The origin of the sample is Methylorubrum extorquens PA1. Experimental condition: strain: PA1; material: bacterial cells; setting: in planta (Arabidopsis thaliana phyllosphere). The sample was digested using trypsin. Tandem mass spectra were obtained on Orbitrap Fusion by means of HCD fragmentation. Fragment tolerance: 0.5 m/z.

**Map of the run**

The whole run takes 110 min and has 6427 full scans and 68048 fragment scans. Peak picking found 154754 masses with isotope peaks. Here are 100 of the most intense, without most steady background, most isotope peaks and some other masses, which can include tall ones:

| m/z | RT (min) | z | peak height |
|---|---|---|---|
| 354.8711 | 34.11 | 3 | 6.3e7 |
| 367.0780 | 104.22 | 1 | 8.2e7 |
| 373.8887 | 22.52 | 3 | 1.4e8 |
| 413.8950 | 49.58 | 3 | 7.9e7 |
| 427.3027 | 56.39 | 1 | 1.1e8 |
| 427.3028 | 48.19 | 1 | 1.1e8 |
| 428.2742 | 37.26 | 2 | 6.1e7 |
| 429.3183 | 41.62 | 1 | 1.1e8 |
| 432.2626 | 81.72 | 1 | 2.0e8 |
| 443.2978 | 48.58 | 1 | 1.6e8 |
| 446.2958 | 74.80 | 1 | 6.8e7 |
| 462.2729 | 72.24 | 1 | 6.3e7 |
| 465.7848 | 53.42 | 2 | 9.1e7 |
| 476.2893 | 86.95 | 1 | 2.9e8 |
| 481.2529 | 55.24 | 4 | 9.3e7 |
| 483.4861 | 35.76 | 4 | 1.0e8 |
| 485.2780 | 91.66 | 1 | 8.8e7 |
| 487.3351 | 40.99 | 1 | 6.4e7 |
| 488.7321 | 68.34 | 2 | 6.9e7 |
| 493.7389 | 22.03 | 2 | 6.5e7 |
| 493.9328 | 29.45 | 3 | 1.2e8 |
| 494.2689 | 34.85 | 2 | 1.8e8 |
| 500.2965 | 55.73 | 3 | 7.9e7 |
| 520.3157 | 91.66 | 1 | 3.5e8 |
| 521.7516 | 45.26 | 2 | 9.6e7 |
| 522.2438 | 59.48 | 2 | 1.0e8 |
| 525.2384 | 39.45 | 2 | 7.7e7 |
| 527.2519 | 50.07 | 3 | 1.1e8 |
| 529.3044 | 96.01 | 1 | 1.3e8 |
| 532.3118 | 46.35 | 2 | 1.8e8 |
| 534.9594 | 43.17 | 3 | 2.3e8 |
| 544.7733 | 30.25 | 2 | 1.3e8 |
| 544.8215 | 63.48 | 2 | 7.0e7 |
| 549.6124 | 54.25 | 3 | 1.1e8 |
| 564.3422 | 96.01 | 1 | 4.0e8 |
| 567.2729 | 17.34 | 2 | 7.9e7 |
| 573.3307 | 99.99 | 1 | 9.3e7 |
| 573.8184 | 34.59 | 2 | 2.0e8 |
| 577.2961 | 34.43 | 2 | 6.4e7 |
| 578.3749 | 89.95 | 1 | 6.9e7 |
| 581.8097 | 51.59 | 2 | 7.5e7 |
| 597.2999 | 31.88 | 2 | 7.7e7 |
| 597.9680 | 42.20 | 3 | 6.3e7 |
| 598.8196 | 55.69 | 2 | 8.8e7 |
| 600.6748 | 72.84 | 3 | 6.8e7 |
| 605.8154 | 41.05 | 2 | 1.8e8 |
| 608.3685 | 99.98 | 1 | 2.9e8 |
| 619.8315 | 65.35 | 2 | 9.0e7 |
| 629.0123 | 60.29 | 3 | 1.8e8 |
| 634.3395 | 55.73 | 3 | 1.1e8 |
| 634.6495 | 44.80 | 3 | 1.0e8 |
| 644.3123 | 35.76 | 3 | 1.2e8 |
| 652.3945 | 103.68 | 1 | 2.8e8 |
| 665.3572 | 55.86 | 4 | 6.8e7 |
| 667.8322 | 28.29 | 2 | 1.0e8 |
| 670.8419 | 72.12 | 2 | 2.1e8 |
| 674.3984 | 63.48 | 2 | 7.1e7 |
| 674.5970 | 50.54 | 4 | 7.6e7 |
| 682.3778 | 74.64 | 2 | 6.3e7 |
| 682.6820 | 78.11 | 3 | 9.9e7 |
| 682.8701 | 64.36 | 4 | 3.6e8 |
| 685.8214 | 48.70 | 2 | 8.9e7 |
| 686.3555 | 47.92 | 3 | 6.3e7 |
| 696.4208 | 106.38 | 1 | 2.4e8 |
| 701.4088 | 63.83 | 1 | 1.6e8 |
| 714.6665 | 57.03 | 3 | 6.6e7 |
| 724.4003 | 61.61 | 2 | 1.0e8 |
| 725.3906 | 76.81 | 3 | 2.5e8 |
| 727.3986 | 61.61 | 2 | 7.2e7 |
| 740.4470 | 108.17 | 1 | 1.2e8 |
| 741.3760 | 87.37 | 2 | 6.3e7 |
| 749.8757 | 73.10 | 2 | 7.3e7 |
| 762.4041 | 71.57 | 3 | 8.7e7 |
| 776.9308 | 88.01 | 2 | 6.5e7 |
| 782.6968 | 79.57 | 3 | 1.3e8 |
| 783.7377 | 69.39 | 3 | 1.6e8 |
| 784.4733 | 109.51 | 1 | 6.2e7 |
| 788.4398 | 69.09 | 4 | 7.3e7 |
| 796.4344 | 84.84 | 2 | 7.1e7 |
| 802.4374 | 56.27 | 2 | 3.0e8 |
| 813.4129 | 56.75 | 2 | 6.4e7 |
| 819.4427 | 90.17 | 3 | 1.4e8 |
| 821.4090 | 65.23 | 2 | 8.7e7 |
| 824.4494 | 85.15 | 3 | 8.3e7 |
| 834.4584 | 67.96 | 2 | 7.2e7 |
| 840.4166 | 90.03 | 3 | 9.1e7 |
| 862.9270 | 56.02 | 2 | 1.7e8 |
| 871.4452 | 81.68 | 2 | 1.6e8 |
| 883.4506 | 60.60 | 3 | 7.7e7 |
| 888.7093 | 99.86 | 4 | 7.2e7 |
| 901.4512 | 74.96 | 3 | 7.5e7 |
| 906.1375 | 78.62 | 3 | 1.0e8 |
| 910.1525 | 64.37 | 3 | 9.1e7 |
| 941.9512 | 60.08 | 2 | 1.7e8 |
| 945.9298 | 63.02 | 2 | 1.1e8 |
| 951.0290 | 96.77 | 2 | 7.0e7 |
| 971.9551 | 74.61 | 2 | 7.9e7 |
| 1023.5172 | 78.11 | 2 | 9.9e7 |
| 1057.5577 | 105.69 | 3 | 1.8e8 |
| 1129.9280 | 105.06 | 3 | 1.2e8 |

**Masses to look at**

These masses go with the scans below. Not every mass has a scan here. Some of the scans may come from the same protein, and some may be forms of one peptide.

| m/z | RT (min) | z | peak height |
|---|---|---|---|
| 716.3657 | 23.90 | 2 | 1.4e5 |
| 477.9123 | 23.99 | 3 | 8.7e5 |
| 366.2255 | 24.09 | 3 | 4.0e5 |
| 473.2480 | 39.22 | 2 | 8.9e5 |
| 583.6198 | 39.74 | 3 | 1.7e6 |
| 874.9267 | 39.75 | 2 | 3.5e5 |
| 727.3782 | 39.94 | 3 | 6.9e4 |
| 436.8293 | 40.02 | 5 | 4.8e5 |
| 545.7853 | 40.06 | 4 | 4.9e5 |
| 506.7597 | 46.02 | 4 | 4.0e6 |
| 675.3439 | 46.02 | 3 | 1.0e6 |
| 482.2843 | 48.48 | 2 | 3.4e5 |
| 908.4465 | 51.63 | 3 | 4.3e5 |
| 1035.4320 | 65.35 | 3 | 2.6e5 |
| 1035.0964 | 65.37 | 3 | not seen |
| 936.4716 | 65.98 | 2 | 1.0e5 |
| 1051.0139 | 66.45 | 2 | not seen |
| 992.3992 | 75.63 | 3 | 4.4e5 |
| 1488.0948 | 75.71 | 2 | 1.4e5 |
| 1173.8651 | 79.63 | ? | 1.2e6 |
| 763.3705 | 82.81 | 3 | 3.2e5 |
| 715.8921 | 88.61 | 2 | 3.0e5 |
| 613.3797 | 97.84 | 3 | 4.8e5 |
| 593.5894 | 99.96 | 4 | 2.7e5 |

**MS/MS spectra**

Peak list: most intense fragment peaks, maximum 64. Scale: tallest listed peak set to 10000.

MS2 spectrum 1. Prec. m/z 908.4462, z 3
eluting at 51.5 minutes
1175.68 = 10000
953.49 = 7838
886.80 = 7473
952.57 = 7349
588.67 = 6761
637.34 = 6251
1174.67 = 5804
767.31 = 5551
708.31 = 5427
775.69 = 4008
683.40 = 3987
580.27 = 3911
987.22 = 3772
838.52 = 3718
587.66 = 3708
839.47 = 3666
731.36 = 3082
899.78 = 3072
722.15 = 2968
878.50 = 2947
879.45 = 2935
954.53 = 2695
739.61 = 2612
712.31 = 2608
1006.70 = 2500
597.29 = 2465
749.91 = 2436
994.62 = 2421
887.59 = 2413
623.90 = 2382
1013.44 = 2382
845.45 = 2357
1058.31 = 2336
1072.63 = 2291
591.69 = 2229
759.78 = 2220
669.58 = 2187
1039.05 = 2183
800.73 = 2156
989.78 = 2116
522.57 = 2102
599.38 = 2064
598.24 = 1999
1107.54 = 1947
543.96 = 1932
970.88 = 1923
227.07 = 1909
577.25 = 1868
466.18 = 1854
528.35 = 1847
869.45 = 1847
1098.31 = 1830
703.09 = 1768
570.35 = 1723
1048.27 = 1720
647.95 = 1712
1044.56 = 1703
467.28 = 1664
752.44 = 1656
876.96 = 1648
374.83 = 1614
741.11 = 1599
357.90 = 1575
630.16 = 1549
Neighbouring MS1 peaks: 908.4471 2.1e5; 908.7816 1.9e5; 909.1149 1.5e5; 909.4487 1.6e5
Interpretation: RPLDDVAANPGSGGGGGAPAGAGIAGGGGFSR
Estimated confidence: 90%
Other contenders: none found
From: 1,3-beta-glucanase (KEC54_15685, A0AAX3W9U4, Methylorubrum extorquens)
What each peak is:
* 466.18 = y(4)+
* 580.27 = y(6)+
* 597.29 = b(5)+ or b(12)++
* 637.34 = y(7)+
* 708.31 = y(8)+
* 767.31 = b(7)+
* 775.69 = b(18)++
* 838.52 = b(8)+
* 878.50 = y(10)+
* 886.80 = y(23)++
* 952.57 = b(9)+
* 1006.70 = y(12)+
* 1072.63 = b(26)++
* 1174.67 = y(14)+

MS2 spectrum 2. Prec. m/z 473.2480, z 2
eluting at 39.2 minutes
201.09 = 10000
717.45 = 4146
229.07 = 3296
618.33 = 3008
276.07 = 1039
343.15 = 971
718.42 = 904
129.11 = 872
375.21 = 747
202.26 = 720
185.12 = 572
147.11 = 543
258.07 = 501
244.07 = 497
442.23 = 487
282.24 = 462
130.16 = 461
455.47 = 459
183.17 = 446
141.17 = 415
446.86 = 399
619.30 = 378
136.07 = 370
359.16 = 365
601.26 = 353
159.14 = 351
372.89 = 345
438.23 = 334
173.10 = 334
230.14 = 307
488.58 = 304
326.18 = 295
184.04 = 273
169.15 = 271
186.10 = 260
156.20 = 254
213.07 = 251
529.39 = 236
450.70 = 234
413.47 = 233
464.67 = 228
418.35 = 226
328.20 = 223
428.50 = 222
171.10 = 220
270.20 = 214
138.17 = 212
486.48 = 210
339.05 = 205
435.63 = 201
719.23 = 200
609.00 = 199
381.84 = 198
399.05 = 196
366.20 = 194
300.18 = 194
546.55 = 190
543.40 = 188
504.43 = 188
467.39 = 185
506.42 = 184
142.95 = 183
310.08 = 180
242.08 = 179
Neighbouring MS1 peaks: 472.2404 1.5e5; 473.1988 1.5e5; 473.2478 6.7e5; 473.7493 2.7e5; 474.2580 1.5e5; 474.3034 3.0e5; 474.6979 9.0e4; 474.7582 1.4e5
Interpretation: DLVNEVEK
Estimated confidence: 99%
Other contenders: none found
From: Response regulator (BK022_11570, A0A1S1P663, Methylorubrum extorquens)
What each peak is:
* 129.11 = y(1)-H2O+
* 147.11 = y(1)+
* 201.09 = a(2)+
* 229.07 = b(2)+
* 276.07 = y(2)+
* 328.20 = b(3)+
* 375.21 = y(3)+
* 442.23 = b(4)+
* 601.26 = y(5)-NH3+
* 618.33 = y(5)+
* 619.30 = y(5)+ isotope
* 717.45 = y(6)+
* 718.42 = y(6)+ isotope

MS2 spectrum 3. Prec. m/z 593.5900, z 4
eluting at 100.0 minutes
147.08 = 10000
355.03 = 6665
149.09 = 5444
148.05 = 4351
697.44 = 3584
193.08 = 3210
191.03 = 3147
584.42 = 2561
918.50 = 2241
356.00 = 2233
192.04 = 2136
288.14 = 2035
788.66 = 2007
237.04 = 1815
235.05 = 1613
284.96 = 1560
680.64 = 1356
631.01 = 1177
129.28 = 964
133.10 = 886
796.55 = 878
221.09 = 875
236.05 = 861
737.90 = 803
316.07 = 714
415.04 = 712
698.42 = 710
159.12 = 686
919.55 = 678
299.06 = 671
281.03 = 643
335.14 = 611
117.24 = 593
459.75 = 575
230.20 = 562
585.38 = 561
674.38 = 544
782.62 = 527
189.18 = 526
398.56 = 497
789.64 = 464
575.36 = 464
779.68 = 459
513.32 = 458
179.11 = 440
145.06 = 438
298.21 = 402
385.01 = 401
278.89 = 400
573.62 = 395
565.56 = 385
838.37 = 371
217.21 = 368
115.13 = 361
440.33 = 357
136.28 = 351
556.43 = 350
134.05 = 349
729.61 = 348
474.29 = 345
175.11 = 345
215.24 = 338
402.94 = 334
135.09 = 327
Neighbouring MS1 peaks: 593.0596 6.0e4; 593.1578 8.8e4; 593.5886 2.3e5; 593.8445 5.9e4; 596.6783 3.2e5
Interpretation: ARGLDAIVTDVLTKPFSLADLR
Estimated confidence: 99%
Other contenders: none found
From: Response regulator (BK022_08310, A0A1S1P7C4, Methylorubrum extorquens)
What each peak is:
* 175.11 = y(1)+
* 284.96 = b(3)+
* 288.14 = y(2)+
* 474.29 = y(4)+
* 513.32 = b(5)+
* 584.42 = b(6)+
* 585.38 = b(6)+ isotope
* 631.01 = y(11)++
* 674.38 = y(6)+
* 680.64 = y(12)++
* 697.44 = b(7)+
* 698.42 = b(7)+ isotope
* 737.90 = y(13)++
* 788.66 = y(14)++
* 796.55 = b(8)+
* 918.50 = y(8)+
* 919.55 = y(8)+ isotope

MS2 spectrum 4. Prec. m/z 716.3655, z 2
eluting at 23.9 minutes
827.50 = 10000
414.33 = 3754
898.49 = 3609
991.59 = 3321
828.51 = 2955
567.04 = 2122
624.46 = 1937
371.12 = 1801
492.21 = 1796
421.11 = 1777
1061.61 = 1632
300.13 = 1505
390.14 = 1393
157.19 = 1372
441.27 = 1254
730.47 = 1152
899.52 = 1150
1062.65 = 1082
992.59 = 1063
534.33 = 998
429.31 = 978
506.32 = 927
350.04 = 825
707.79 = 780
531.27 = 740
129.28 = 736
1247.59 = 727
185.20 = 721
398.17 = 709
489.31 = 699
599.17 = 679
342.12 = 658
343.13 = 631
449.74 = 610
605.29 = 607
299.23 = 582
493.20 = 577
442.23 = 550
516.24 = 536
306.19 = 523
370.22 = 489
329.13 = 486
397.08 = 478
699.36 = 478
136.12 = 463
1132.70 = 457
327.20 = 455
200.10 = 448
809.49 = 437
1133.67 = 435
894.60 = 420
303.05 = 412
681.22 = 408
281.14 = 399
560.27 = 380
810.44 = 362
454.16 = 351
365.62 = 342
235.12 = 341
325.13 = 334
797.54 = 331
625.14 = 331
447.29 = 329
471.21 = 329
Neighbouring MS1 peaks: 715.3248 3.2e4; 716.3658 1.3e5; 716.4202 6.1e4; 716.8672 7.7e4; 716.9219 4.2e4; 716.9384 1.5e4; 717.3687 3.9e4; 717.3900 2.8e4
Interpretation: AIDAYAPPKDSQR
Estimated confidence: 99%
Other contenders: none found
From: 3',5'-cyclic-nucleotide phosphodiesterase (KEC54_10155, A0A1P8QVM0, Methylorubrum extorquens)
What each peak is:
* 136.12 = imm. Y
* 157.19 = a(2)+ or y(1)-H2O+
* 185.20 = b(2)+
* 300.13 = b(3)+
* 371.12 = b(4)+
* 390.14 = y(3)+
* 414.33 = y(7)++
* 449.74 = y(8)++
* 506.32 = a(5)+
* 516.24 = b(5)-H2O+
* 531.27 = y(9)++
* 534.33 = b(5)+
* 567.04 = y(10)++
* 605.29 = b(6)+
* 624.46 = y(11)++
* 730.47 = y(6)+
* 809.49 = y(7)-H2O+
* 827.50 = y(7)+
* 828.51 = y(7)+ isotope
* 898.49 = y(8)+
* 899.52 = y(8)+ isotope
* 1061.61 = y(9)+
* 1062.65 = y(9)+ isotope
* 1132.70 = y(10)+
* 1247.59 = y(11)+

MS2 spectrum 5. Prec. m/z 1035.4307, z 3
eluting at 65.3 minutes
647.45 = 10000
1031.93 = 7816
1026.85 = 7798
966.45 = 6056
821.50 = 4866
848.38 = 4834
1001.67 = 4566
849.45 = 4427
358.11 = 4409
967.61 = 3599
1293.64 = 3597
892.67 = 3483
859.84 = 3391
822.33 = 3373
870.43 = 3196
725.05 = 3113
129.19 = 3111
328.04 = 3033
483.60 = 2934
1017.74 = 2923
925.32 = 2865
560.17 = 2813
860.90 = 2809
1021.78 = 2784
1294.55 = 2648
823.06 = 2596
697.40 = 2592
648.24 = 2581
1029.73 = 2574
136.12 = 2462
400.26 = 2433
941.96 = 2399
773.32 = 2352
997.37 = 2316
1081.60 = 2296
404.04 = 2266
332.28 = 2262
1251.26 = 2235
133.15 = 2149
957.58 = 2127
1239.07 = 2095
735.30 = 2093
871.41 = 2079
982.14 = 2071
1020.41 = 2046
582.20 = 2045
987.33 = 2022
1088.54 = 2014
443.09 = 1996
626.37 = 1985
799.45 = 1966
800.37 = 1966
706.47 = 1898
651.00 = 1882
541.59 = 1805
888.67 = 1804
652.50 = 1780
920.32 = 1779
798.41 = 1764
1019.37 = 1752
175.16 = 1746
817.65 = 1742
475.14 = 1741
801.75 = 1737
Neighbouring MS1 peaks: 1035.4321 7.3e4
Interpretation: KYC(cam)TGDYLSYC(cam)GNLDPDDPATDQC(cam)FK as its M+1 isotope
Estimated confidence: 98%
Other contenders: none found
From: 3',5'-cyclic-nucleotide phosphodiesterase (KEC54_10155, A0A1P8QVM0, Methylorubrum extorquens)
What each peak is:
* 129.19 = y(1)-H2O+
* 136.12 = imm. Y
* 582.20 = y(4)+
* 626.37 = b(10)++
* 647.45 = y(11)++
* 697.40 = y(5)+
* 706.47 = b(11)++
* 798.41 = y(6)+
* 848.38 = b(14)++
* 870.43 = b(7)-H2O+
* 966.45 = y(8)+
* 967.61 = y(8)+ isotope
* 1001.67 = b(8)+
* 1081.60 = y(9)+
* 1088.54 = b(9)+
* 1293.64 = y(11)+
* 1294.55 = y(11)+ isotope

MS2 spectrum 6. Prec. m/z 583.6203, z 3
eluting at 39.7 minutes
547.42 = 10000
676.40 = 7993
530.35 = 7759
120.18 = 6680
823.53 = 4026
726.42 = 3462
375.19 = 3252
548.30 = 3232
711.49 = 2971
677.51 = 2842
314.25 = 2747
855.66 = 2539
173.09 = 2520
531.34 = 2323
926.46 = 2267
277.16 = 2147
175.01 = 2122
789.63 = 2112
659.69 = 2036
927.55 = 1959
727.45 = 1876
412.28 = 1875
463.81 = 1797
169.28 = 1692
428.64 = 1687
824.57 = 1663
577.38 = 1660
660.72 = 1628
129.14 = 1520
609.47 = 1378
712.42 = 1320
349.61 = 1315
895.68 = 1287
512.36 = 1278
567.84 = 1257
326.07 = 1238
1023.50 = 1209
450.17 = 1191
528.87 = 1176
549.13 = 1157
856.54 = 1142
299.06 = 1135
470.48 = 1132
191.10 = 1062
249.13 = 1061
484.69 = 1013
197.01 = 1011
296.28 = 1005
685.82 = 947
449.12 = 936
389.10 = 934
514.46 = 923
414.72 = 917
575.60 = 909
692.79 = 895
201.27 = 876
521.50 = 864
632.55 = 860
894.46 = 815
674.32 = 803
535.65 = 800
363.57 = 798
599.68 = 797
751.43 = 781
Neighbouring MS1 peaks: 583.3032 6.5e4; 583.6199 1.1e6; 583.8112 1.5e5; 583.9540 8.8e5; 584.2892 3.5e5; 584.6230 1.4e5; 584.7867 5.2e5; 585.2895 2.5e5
Interpretation: KNSAEPVEAFEGDTVR
Estimated confidence: 99%
Other contenders: none found
From: Transcription elongation factor (BK022_12395, A0A1S1P419, Methylorubrum extorquens)
What each peak is:
* 120.18 = imm. F
* 175.01 = y(1)+
* 201.27 = b(4)++
* 314.25 = b(6)++
* 363.57 = b(7)++
* 375.19 = y(3)+
* 412.28 = y(7)++
* 428.64 = b(8)++
* 463.81 = b(9)++
* 512.36 = y(9)++ or b(5)-H2O+
* 530.35 = b(5)+
* 531.34 = b(5)+ isotope
* 547.42 = y(5)+
* 548.30 = y(5)+ isotope
* 676.40 = y(6)+
* 677.51 = y(6)+ isotope
* 726.42 = b(7)+
* 727.45 = b(7)+ isotope
* 823.53 = y(7)+
* 824.57 = y(7)+ isotope
* 855.66 = b(8)+
* 856.54 = b(8)+ isotope
* 894.46 = y(8)+
* 926.46 = b(9)+
* 1023.50 = y(9)+

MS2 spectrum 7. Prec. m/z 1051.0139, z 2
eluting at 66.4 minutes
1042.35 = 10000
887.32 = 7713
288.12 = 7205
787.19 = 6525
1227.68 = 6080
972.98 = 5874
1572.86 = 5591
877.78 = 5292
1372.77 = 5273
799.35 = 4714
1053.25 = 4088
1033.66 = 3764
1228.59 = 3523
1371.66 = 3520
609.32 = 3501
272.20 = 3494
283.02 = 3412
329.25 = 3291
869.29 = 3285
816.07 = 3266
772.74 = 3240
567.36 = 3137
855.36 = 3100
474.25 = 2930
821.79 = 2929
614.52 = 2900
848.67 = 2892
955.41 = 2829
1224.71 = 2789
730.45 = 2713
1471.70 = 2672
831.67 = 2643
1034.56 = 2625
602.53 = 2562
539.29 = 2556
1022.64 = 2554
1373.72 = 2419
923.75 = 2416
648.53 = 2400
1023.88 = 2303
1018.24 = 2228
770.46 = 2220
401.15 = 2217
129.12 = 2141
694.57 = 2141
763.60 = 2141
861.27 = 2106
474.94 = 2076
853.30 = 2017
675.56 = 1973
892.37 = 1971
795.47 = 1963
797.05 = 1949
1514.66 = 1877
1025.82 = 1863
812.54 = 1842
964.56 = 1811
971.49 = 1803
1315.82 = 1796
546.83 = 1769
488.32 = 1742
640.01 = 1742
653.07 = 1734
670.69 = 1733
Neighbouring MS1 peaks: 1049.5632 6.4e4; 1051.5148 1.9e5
Interpretation: GVGDTVTVNDHEFEIAEIR
Estimated confidence: 99%
Other contenders: none found
From: Transcription elongation factor (BK022_12395, A0A1S1P419, Methylorubrum extorquens)
What each peak is:
* 129.12 = a(2)+
* 288.12 = y(2)+
* 329.25 = b(4)+
* 488.32 = y(4)+
* 730.45 = y(6)+
* 787.19 = y(13)++
* 887.32 = y(15)++
* 972.98 = y(17)++
* 1022.64 = y(18)++
* 1042.35 = p-H2O++
* 1224.71 = b(12)+
* 1371.66 = b(13)+
* 1372.77 = y(11)+
* 1373.72 = y(11)+ isotope
* 1471.70 = y(12)+
* 1572.86 = y(13)+

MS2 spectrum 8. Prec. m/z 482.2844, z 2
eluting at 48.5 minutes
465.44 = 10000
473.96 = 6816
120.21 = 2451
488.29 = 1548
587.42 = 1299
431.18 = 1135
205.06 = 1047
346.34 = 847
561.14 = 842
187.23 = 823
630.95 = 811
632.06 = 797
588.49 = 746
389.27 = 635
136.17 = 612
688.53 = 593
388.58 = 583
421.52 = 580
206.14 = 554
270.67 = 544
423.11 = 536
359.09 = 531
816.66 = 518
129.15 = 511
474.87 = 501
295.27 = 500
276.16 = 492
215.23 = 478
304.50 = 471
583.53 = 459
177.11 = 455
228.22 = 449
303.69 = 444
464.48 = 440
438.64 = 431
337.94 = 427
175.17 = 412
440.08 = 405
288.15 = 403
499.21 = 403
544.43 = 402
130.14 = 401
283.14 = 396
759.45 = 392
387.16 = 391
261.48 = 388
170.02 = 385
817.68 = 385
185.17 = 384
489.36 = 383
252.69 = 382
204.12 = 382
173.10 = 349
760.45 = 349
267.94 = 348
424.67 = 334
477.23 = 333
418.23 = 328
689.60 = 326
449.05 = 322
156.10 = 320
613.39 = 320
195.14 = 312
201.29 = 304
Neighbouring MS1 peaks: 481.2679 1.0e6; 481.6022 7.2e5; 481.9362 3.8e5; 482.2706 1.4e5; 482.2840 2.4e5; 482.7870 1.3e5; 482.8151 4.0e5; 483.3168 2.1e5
Interpretation: FGATVTVLR
Estimated confidence: 99%
Other contenders: none found
From: Transcription elongation factor (BK022_12395, A0A1S1P419, Methylorubrum extorquens)
What each peak is:
* 175.17 = y(1)+
* 177.11 = a(2)+
* 187.23 = b(2)-H2O+
* 205.06 = b(2)+
* 276.16 = b(3)+
* 288.15 = y(2)+
* 387.16 = y(3)+
* 488.29 = y(4)+
* 489.36 = y(4)+ isotope
* 587.42 = y(5)+
* 688.53 = y(6)+
* 689.60 = y(6)+ isotope
* 759.45 = y(7)+
* 816.66 = y(8)+

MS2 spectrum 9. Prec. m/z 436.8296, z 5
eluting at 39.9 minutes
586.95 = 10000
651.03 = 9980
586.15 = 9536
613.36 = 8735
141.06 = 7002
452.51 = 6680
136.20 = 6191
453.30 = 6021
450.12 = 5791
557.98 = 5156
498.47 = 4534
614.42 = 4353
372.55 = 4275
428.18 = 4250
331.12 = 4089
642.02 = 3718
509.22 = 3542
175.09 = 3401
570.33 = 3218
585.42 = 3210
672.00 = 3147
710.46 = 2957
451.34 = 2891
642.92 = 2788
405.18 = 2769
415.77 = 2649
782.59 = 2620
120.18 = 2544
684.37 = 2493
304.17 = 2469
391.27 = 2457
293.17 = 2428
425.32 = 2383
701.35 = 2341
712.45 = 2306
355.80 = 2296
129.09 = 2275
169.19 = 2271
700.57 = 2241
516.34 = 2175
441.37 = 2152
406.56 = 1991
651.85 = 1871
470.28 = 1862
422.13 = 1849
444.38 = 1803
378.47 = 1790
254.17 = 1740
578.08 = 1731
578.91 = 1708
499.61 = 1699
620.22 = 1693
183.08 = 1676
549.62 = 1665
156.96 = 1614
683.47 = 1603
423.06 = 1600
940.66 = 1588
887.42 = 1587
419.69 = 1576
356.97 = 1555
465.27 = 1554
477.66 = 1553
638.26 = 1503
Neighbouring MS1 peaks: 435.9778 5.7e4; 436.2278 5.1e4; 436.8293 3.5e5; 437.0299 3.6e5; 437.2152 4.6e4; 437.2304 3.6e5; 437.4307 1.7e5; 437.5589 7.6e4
Interpretation: APPRPVYVEGPIC(cam)HFERR
Estimated confidence: 99%
Other contenders: none found
From: Uncharacterized protein (BK022_14285, A0A1S1P697, Methylorubrum extorquens)
What each peak is:
* 120.18 = imm. F
* 136.20 = imm. Y
* 141.06 = a(2)+
* 169.19 = b(2)+
* 175.09 = y(1)+
* 304.17 = y(4)++
* 331.12 = y(2)+
* 391.27 = b(7)++ or y(9)+++
* 405.18 = b(4)-NH3+
* 422.13 = b(4)+
* 509.22 = y(7)++
* 557.98 = y(8)++
* 586.15 = y(9)++
* 651.03 = y(10)++
* 700.57 = y(11)++
* 887.42 = y(6)-NH3+

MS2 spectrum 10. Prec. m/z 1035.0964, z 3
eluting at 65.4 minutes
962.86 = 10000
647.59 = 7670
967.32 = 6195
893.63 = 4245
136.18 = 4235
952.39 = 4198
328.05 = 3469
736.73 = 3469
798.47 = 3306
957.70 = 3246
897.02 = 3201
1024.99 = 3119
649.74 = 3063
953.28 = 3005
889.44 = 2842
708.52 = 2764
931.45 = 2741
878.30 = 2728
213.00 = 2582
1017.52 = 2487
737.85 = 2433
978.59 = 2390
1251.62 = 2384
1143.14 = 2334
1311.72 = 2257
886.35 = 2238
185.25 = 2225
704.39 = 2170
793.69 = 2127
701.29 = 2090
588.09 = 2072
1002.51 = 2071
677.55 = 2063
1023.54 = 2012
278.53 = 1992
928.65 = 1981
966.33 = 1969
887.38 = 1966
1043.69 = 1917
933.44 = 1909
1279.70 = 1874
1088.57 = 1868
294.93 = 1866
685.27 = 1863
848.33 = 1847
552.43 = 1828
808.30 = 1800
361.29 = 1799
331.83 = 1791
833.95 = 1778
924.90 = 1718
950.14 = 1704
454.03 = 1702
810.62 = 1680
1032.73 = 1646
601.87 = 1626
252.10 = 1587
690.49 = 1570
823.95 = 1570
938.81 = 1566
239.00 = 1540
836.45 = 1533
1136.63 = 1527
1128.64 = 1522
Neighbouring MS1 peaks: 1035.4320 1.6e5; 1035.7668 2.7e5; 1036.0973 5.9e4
Interpretation: KYC(cam)TGDYLSYC(cam)GNLDPDDPATDQC(cam)FK
Estimated confidence: 55%
Other contenders: none found
From: 3',5'-cyclic-nucleotide phosphodiesterase (KEC54_10155, A0A1P8QVM0, Methylorubrum extorquens), if the peptide is right
What each peak is:
* 136.18 = imm. Y
* 454.03 = y(3)+
* 647.59 = y(11)++
* 798.47 = y(6)+
* 848.33 = b(14)++
* 897.02 = b(15)-H2O++
* 966.33 = y(8)+
* 1088.57 = b(9)+
* 1251.62 = b(10)+

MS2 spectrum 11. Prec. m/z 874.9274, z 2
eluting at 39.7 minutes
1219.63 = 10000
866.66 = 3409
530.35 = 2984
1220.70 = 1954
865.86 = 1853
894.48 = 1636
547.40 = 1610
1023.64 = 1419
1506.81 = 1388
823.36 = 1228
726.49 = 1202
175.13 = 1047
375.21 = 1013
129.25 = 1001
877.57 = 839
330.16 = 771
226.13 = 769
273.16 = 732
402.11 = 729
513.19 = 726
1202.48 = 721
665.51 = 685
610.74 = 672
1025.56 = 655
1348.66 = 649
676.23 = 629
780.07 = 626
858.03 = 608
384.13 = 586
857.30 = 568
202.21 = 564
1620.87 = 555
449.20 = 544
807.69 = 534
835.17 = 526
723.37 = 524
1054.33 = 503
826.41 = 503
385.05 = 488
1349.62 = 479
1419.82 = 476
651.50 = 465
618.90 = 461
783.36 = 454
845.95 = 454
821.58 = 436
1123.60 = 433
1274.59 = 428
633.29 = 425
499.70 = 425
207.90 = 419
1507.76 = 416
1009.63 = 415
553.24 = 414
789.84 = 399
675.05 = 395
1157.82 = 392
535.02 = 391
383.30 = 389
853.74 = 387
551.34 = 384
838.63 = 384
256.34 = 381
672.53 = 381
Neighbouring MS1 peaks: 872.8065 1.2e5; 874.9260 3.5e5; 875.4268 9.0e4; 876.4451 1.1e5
Same neutral mass as scan 6, at another charge and at about the same time. The peaks in common include scan 6's b(7)+, y(1)+, y(3)+, y(5)+, y(6)+, y(7)+, y(8)+ and y(9)+.
Interpretation: KNSAEPVEAFEGDTVR
Estimated confidence: 99%
Other contenders: none found
From: Transcription elongation factor (BK022_12395, A0A1S1P419, Methylorubrum extorquens)
What each peak is:
* 175.13 = y(1)+
* 226.13 = b(2)-NH3+
* 256.34 = y(2)-H2O+
* 330.16 = b(3)+
* 375.21 = y(3)+
* 383.30 = b(4)-H2O+
* 384.13 = b(4)-NH3+
* 513.19 = b(5)-NH3+
* 530.35 = b(5)+
* 547.40 = y(5)+
* 675.05 = y(12)++
* 676.23 = y(6)+
* 726.49 = b(7)+
* 823.36 = y(7)+
* 865.86 = p-H2O++
* 877.57 = y(8)-NH3+
* 894.48 = y(8)+
* 1023.64 = y(9)+
* 1219.63 = y(11)+
* 1220.70 = y(11)+ isotope
* 1348.66 = y(12)+
* 1349.62 = y(12)+ isotope
* 1419.82 = y(13)+
* 1506.81 = y(14)+
* 1507.76 = y(14)+ isotope
* 1620.87 = y(15)+

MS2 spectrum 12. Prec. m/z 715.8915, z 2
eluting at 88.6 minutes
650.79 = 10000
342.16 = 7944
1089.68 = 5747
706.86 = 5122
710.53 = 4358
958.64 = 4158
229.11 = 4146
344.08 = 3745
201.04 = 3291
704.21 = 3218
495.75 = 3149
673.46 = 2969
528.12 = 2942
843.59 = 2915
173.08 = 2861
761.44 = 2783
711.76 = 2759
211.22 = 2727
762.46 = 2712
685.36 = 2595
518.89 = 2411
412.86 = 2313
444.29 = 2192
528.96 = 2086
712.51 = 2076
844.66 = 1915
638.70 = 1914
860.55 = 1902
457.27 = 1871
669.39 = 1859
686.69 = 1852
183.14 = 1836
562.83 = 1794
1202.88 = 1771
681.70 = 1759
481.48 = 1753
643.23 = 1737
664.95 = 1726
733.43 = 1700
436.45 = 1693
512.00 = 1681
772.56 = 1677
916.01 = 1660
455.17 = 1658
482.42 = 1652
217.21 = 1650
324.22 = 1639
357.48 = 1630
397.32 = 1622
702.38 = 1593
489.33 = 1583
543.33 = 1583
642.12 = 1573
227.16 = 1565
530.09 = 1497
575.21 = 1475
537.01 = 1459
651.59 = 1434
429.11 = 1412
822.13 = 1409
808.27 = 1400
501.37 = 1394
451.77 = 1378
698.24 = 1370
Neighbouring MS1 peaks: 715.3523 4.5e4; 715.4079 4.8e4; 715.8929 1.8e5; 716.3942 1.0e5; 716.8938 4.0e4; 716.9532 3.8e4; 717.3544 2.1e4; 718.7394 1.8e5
Interpretation: MPLMDGIALSLAAK
Estimated confidence: 99%
Other contenders: none found
From: Response regulator (BK022_08310, A0A1S1P7C4, Methylorubrum extorquens)
What each peak is:
* 201.04 = a(2)+
* 211.22 = b(2)-H2O+
* 229.11 = b(2)+
* 324.22 = b(3)-H2O+
* 342.16 = b(3)+
* 455.17 = b(4)-H2O+
* 489.33 = y(5)+
* 650.79 = y(13)++
* 673.46 = y(7)+
* 706.86 = p-H2O++
* 843.59 = y(9)+
* 844.66 = y(9)+ isotope
* 958.64 = y(10)+
* 1089.68 = y(11)+

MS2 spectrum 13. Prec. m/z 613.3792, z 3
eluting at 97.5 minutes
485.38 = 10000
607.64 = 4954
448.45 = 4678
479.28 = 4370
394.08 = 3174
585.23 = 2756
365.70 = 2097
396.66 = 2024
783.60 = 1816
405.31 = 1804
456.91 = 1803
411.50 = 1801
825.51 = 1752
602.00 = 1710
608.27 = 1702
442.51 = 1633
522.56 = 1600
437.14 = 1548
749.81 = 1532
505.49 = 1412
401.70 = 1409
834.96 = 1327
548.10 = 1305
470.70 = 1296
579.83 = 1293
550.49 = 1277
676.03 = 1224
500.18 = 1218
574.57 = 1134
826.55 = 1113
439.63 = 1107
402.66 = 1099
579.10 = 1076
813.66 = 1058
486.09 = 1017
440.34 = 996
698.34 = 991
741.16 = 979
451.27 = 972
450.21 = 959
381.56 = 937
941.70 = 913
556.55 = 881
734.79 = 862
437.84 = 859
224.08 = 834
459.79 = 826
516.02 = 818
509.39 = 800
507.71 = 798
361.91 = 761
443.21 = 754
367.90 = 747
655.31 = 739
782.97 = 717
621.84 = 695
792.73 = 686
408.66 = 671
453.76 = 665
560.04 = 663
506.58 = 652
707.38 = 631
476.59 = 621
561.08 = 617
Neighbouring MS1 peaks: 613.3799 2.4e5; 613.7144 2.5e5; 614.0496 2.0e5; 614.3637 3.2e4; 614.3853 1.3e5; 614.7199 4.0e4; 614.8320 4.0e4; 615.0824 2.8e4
Interpretation: unidentified

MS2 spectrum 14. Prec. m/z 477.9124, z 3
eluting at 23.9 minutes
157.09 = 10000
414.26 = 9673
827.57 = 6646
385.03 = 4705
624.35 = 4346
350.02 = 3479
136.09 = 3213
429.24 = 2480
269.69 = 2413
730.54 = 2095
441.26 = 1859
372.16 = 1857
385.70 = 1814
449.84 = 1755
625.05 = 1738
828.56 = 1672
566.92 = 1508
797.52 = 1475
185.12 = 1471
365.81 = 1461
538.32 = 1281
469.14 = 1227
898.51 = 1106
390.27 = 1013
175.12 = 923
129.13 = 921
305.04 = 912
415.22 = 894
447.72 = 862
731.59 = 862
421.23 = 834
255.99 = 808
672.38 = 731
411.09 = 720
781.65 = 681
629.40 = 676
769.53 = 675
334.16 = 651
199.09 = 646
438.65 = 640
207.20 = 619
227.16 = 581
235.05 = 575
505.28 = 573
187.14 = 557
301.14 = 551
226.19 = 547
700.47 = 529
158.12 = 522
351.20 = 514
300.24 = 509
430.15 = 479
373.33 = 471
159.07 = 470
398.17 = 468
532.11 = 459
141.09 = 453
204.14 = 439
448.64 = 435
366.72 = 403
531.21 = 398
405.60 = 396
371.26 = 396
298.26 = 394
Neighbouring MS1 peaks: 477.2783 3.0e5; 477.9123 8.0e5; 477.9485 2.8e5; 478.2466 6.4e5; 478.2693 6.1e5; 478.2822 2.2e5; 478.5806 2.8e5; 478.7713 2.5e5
Same neutral mass as scan 4, in a different charge state and at about the same time. Shared peaks include that scan's y(3)+, y(6)+, y(7)+, y(7)++, y(8)+, y(8)++, y(10)++ and y(11)++.
Interpretation: AIDAYAPPKDSQR
Estimated confidence: 99%
Other contenders: none found
From: 3',5'-cyclic-nucleotide phosphodiesterase (KEC54_10155, A0A1P8QVM0, Methylorubrum extorquens)
What each peak is:
* 136.09 = imm. Y
* 157.09 = a(2)+ or y(1)-H2O+
* 175.12 = y(1)+
* 185.12 = b(2)+
* 300.24 = b(3)+
* 365.81 = y(6)++
* 371.26 = b(4)+
* 390.27 = y(3)+
* 414.26 = y(7)++
* 449.84 = y(8)++
* 505.28 = y(4)+
* 566.92 = y(10)++
* 624.35 = y(11)++
* 629.40 = b(12)++
* 730.54 = y(6)+
* 731.59 = y(6)+ isotope
* 827.57 = y(7)+
* 828.56 = y(7)+ isotope
* 898.51 = y(8)+

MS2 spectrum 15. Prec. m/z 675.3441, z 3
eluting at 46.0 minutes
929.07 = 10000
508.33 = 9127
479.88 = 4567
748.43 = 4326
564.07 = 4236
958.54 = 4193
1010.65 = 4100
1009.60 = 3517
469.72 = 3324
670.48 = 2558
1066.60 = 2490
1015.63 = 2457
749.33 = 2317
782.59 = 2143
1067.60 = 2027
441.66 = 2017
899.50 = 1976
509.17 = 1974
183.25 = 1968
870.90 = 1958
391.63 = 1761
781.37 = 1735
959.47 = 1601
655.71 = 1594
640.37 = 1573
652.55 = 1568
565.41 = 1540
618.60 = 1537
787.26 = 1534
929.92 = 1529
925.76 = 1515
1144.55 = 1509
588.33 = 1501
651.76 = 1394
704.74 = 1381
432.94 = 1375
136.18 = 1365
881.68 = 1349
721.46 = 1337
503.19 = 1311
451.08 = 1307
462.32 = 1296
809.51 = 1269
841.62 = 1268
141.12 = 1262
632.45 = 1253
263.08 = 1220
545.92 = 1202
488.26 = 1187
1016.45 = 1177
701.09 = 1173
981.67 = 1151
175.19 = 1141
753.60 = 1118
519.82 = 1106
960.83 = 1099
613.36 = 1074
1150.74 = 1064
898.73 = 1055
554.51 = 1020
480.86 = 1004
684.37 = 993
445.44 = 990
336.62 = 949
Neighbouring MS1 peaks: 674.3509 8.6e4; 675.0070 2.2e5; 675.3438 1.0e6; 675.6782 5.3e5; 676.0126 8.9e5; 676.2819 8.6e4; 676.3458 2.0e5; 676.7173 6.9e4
Compared with scan 9, the neutral mass is about 156.10 Da lighter. Recurring here: that scan's y(1)+. Moved by the same mass, divided by the ion's charge: that scan's y(8)++ to 479.88 (y(7)++ here), y(9)++ to 508.33 (y(8)++ here).
Interpretation: APPRPVYVEGPIC(cam)HFER
Estimated confidence: 99%
Other contenders: none found
From: Uncharacterized protein (BK022_14285, A0A1S1P697, Methylorubrum extorquens)
What each peak is:
* 136.18 = imm. Y
* 141.12 = a(2)+
* 175.19 = y(1)+
* 469.72 = y(11)+++
* 479.88 = y(7)++
* 508.33 = y(8)++
* 588.33 = y(4)+
* 748.43 = y(5)+
* 749.33 = y(5)+ isotope
* 753.60 = y(12)++
* 925.76 = b(16)++
* 958.54 = y(7)+
* 959.47 = y(7)+ isotope
* 1009.60 = b(9)+
* 1015.63 = y(8)+
* 1016.45 = y(8)+ isotope
* 1066.60 = b(10)+
* 1067.60 = b(10)+ isotope
* 1144.55 = y(9)+

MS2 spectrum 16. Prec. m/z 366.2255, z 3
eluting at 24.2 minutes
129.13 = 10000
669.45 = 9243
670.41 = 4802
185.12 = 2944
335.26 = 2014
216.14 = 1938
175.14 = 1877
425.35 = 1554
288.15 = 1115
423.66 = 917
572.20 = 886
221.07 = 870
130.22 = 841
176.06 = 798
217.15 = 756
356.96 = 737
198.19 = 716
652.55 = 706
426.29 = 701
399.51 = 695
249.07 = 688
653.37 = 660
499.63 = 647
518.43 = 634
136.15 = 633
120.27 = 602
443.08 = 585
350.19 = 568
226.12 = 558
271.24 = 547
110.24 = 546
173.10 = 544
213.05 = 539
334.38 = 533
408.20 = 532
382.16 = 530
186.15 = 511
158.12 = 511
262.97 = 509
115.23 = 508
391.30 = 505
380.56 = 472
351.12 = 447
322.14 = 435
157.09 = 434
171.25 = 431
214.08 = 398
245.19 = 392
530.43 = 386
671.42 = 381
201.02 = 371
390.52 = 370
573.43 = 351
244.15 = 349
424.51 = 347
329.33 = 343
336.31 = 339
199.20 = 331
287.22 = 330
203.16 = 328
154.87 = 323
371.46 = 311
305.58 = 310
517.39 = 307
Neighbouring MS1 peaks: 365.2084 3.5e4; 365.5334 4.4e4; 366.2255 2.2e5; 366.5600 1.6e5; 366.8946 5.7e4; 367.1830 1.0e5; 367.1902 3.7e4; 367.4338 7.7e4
Interpretation: VLSKPFHLR
Estimated confidence: 99%
Other contenders: none found
From: Response regulator (BK022_11570, A0A1S1P663, Methylorubrum extorquens)
What each peak is:
* 175.14 = y(1)+
* 185.12 = a(2)+
* 288.15 = y(2)+
* 335.26 = y(5)++
* 425.35 = y(3)+
* 572.20 = y(4)+
* 669.45 = y(5)+
* 670.41 = y(5)+ isotope

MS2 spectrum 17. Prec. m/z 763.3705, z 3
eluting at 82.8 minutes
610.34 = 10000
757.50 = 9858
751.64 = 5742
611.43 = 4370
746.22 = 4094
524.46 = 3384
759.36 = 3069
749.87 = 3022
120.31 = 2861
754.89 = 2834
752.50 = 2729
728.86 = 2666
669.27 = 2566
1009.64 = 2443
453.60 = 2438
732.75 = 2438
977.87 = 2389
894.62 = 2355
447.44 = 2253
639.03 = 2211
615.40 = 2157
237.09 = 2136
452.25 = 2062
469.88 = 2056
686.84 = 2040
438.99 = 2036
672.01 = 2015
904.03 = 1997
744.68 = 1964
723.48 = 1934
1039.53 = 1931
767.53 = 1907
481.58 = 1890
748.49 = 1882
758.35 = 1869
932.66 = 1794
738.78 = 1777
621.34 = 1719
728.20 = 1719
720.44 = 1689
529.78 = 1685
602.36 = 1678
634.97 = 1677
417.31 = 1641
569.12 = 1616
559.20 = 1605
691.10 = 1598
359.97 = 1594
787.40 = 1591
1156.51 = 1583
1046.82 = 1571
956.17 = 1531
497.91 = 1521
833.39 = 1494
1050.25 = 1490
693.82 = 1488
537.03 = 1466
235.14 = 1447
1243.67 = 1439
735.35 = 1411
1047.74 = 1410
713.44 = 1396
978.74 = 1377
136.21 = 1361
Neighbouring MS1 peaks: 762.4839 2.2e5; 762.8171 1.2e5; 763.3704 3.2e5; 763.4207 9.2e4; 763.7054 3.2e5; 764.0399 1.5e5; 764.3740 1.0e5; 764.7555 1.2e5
Interpretation: ALQNAGYDVLSFDNGLSAYNR
Estimated confidence: 99%
Other contenders: none found
From: Response regulator (BK022_11570, A0A1S1P663, Methylorubrum extorquens)
What each peak is:
* 120.31 = imm. F
* 136.21 = imm. Y
* 452.25 = y(3)+
* 610.34 = y(5)+
* 611.43 = y(5)+ isotope
* 723.48 = y(6)+
* 728.86 = y(13)++
* 746.22 = b(14)-H2O++
* 754.89 = b(14)++
* 757.50 = p-H2O+++
* 833.39 = b(8)+
* 894.62 = y(8)+
* 932.66 = b(9)+
* 1009.64 = y(9)+
* 1156.51 = y(10)+
* 1243.67 = y(11)+

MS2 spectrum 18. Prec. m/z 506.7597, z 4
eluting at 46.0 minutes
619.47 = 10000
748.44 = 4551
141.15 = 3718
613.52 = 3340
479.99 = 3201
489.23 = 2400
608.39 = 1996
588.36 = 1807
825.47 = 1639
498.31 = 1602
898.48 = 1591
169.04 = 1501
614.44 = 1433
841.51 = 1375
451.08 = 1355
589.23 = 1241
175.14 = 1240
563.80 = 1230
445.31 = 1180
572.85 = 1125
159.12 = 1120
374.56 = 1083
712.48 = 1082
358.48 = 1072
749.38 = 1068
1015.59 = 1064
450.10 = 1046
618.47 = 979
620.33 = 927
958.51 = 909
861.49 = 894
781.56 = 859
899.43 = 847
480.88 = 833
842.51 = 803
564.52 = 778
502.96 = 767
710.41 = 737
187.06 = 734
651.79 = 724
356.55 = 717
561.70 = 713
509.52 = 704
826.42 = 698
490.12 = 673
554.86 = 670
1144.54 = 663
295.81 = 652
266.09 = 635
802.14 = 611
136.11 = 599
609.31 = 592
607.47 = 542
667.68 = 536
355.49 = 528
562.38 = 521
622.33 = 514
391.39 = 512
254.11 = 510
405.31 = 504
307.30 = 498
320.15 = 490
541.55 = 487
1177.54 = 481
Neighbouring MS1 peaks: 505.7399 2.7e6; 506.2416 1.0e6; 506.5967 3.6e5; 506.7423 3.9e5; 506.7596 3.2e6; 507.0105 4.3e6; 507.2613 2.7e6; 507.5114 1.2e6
Same neutral mass as scan 15, in a different charge state and at about the same time. Recurring here: scan 15's y(1)+, y(4)+, y(5)+, y(7)+, y(7)++, y(8)+ and y(9)+.
Interpretation: APPRPVYVEGPIC(cam)HFER
Estimated confidence: 99%
Other contenders: none found
From: Uncharacterized protein (BK022_14285, A0A1S1P697, Methylorubrum extorquens)
What each peak is:
* 136.11 = imm. Y
* 141.15 = a(2)+
* 169.04 = b(2)+
* 175.14 = y(1)+
* 266.09 = b(3)+
* 391.39 = b(7)++
* 405.31 = b(4)-NH3+
* 451.08 = y(3)+
* 479.99 = y(7)++
* 563.80 = y(9)-H2O++
* 572.85 = y(9)++
* 588.36 = y(4)+
* 613.52 = y(10)-H2O++ or y(15)-H2O+++
* 618.47 = b(6)+
* 619.47 = y(15)+++
* 622.33 = y(10)++
* 651.79 = y(16)+++
* 748.44 = y(5)+
* 749.38 = y(5)+ isotope
* 781.56 = b(7)+
* 802.14 = y(13)++
* 861.49 = y(6)+
* 958.51 = y(7)+
* 1015.59 = y(8)+
* 1144.54 = y(9)+

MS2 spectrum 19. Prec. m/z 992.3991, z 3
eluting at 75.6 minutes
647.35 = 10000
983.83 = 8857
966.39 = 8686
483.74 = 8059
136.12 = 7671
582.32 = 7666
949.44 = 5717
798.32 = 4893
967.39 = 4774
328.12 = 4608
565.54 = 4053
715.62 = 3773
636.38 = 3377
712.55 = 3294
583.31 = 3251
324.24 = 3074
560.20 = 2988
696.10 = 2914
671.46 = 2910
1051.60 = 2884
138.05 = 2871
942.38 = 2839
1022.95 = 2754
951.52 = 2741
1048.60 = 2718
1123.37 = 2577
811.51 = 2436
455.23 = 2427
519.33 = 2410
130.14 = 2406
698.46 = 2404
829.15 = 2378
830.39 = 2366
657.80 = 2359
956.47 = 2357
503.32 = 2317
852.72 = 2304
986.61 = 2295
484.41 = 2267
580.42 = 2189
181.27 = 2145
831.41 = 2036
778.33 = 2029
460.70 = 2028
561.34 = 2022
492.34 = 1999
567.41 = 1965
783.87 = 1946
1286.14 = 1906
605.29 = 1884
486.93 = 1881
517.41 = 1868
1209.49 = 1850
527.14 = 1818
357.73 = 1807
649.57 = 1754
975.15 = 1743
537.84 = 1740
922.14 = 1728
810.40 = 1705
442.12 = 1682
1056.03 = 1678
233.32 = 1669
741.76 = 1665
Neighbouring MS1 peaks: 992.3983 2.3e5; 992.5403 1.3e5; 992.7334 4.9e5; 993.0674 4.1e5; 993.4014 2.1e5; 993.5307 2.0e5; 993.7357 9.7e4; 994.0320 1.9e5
Interpretation: YC(cam)TGDYLSYC(cam)GNLDPDDPATDQC(cam)FK
Estimated confidence: 90%
Other contenders: none found
From: 3',5'-cyclic-nucleotide phosphodiesterase (KEC54_10155, A0A1P8QVM0, Methylorubrum extorquens)
What each peak is:
* 130.14 = y(1)-NH3+
* 136.12 = imm. Y
* 324.24 = b(2)+
* 483.74 = y(8)++
* 582.32 = y(4)+
* 583.31 = y(4)+ isotope
* 647.35 = y(11)++
* 798.32 = y(6)+
* 942.38 = b(8)-H2O+
* 949.44 = y(8)-NH3+
* 966.39 = y(8)+
* 967.39 = y(8)+ isotope
* 986.61 = p-H2O+++
* 1123.37 = b(9)+

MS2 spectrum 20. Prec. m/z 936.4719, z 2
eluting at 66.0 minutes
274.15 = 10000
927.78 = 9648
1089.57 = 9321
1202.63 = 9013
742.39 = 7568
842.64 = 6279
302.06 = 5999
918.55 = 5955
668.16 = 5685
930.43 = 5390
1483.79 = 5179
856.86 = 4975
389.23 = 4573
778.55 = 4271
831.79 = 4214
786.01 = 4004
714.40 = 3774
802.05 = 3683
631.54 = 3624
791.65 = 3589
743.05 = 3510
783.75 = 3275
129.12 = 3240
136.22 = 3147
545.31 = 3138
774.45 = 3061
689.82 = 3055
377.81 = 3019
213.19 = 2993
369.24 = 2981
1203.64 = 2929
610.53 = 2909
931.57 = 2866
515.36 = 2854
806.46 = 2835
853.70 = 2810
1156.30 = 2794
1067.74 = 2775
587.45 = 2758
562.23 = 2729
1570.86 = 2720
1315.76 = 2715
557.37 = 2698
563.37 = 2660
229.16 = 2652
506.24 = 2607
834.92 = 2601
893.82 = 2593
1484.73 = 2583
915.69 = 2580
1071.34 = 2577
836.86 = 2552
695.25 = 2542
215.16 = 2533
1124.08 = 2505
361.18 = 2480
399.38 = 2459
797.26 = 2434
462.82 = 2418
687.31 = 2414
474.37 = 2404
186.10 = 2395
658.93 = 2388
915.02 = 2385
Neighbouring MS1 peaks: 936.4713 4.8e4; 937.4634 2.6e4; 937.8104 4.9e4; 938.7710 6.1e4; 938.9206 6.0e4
Interpretation: not identified

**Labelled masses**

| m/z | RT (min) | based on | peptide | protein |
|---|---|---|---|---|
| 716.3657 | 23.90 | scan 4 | AIDAYAPPKDSQR | 3',5'-cyclic-nucleotide phosphodiesterase (A0A1P8QVM0) |
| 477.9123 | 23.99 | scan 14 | AIDAYAPPKDSQR | 3',5'-cyclic-nucleotide phosphodiesterase (A0A1P8QVM0) |
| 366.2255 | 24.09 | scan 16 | VLSKPFHLR | Response regulator (A0A1S1P663) |
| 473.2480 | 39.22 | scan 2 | DLVNEVEK | Response regulator (A0A1S1P663) |
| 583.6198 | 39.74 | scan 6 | KNSAEPVEAFEGDTVR | Transcription elongation factor (A0A1S1P419) |
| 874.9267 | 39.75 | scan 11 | KNSAEPVEAFEGDTVR | Transcription elongation factor (A0A1S1P419) |
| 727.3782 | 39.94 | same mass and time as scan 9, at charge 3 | APPRPVYVEGPIC(cam)HFERR | Uncharacterized protein (A0A1S1P697) |
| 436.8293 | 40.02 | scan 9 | APPRPVYVEGPIC(cam)HFERR | Uncharacterized protein (A0A1S1P697) |
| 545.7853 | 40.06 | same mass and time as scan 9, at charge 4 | APPRPVYVEGPIC(cam)HFERR | Uncharacterized protein (A0A1S1P697) |
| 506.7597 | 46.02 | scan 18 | APPRPVYVEGPIC(cam)HFER | Uncharacterized protein (A0A1S1P697) |
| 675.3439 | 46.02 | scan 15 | APPRPVYVEGPIC(cam)HFER | Uncharacterized protein (A0A1S1P697) |
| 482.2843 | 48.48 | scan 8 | FGATVTVLR | Transcription elongation factor (A0A1S1P419) |
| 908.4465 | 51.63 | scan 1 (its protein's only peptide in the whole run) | RPLDDVAANPGSGGGGGAPAGAGIAGGGGFSR | 1,3-beta-glucanase (A0AAX3W9U4) (rests on one peptide) |
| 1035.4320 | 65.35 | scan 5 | KYC(cam)TGDYLSYC(cam)GNLDPDDPATDQC(cam)FK as its M+1 isotope | 3',5'-cyclic-nucleotide phosphodiesterase (A0A1P8QVM0) |
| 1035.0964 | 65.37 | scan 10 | KYC(cam)TGDYLSYC(cam)GNLDPDDPATDQC(cam)FK (uncertain) | 3',5'-cyclic-nucleotide phosphodiesterase (A0A1P8QVM0), if the peptide is right |
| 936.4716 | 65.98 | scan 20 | no label | - |
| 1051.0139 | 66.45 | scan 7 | GVGDTVTVNDHEFEIAEIR | Transcription elongation factor (A0A1S1P419) |
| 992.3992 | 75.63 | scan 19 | YC(cam)TGDYLSYC(cam)GNLDPDDPATDQC(cam)FK | 3',5'-cyclic-nucleotide phosphodiesterase (A0A1P8QVM0) |
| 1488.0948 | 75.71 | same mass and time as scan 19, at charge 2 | YC(cam)TGDYLSYC(cam)GNLDPDDPATDQC(cam)FK | 3',5'-cyclic-nucleotide phosphodiesterase (A0A1P8QVM0) |
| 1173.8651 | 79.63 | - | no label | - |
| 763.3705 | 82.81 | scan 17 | ALQNAGYDVLSFDNGLSAYNR | Response regulator (A0A1S1P663) |
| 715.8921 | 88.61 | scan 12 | MPLMDGIALSLAAK | Response regulator (A0A1S1P7C4) |
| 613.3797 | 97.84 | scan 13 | no label | - |
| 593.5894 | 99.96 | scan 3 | ARGLDAIVTDVLTKPFSLADLR | Response regulator (A0A1S1P7C4) |

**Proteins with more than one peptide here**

- Scans 2, 16 and 17: 3 peptides of Response regulator (BK022_11570, A0A1S1P663, Methylorubrum extorquens). These scans cover residues 19-39 and 98-114 of its 118 residues.
- Scans 3 and 12: 2 peptides of Response regulator (BK022_08310, A0A1S1P7C4, Methylorubrum extorquens). These scans cover residues 57-70 and 91-112 of its 121 residues.
- Scans 4, 5, 14 and 19: 3 peptides of 3',5'-cyclic-nucleotide phosphodiesterase (KEC54_10155, A0A1P8QVM0, Methylorubrum extorquens). These scans cover residues 37-62 and 75-87 of its 92 residues. Scan 10 may belong here too.
- Scans 6, 7, 8 and 11: 3 peptides of Transcription elongation factor (BK022_12395, A0A1S1P419, Methylorubrum extorquens). These scans cover residues 75-99 and 136-154 of its 154 residues.
- Scans 9, 15 and 18: 2 peptides of Uncharacterized protein (BK022_14285, A0A1S1P697, Methylorubrum extorquens). These scans cover residues 64-81 of its 99 residues.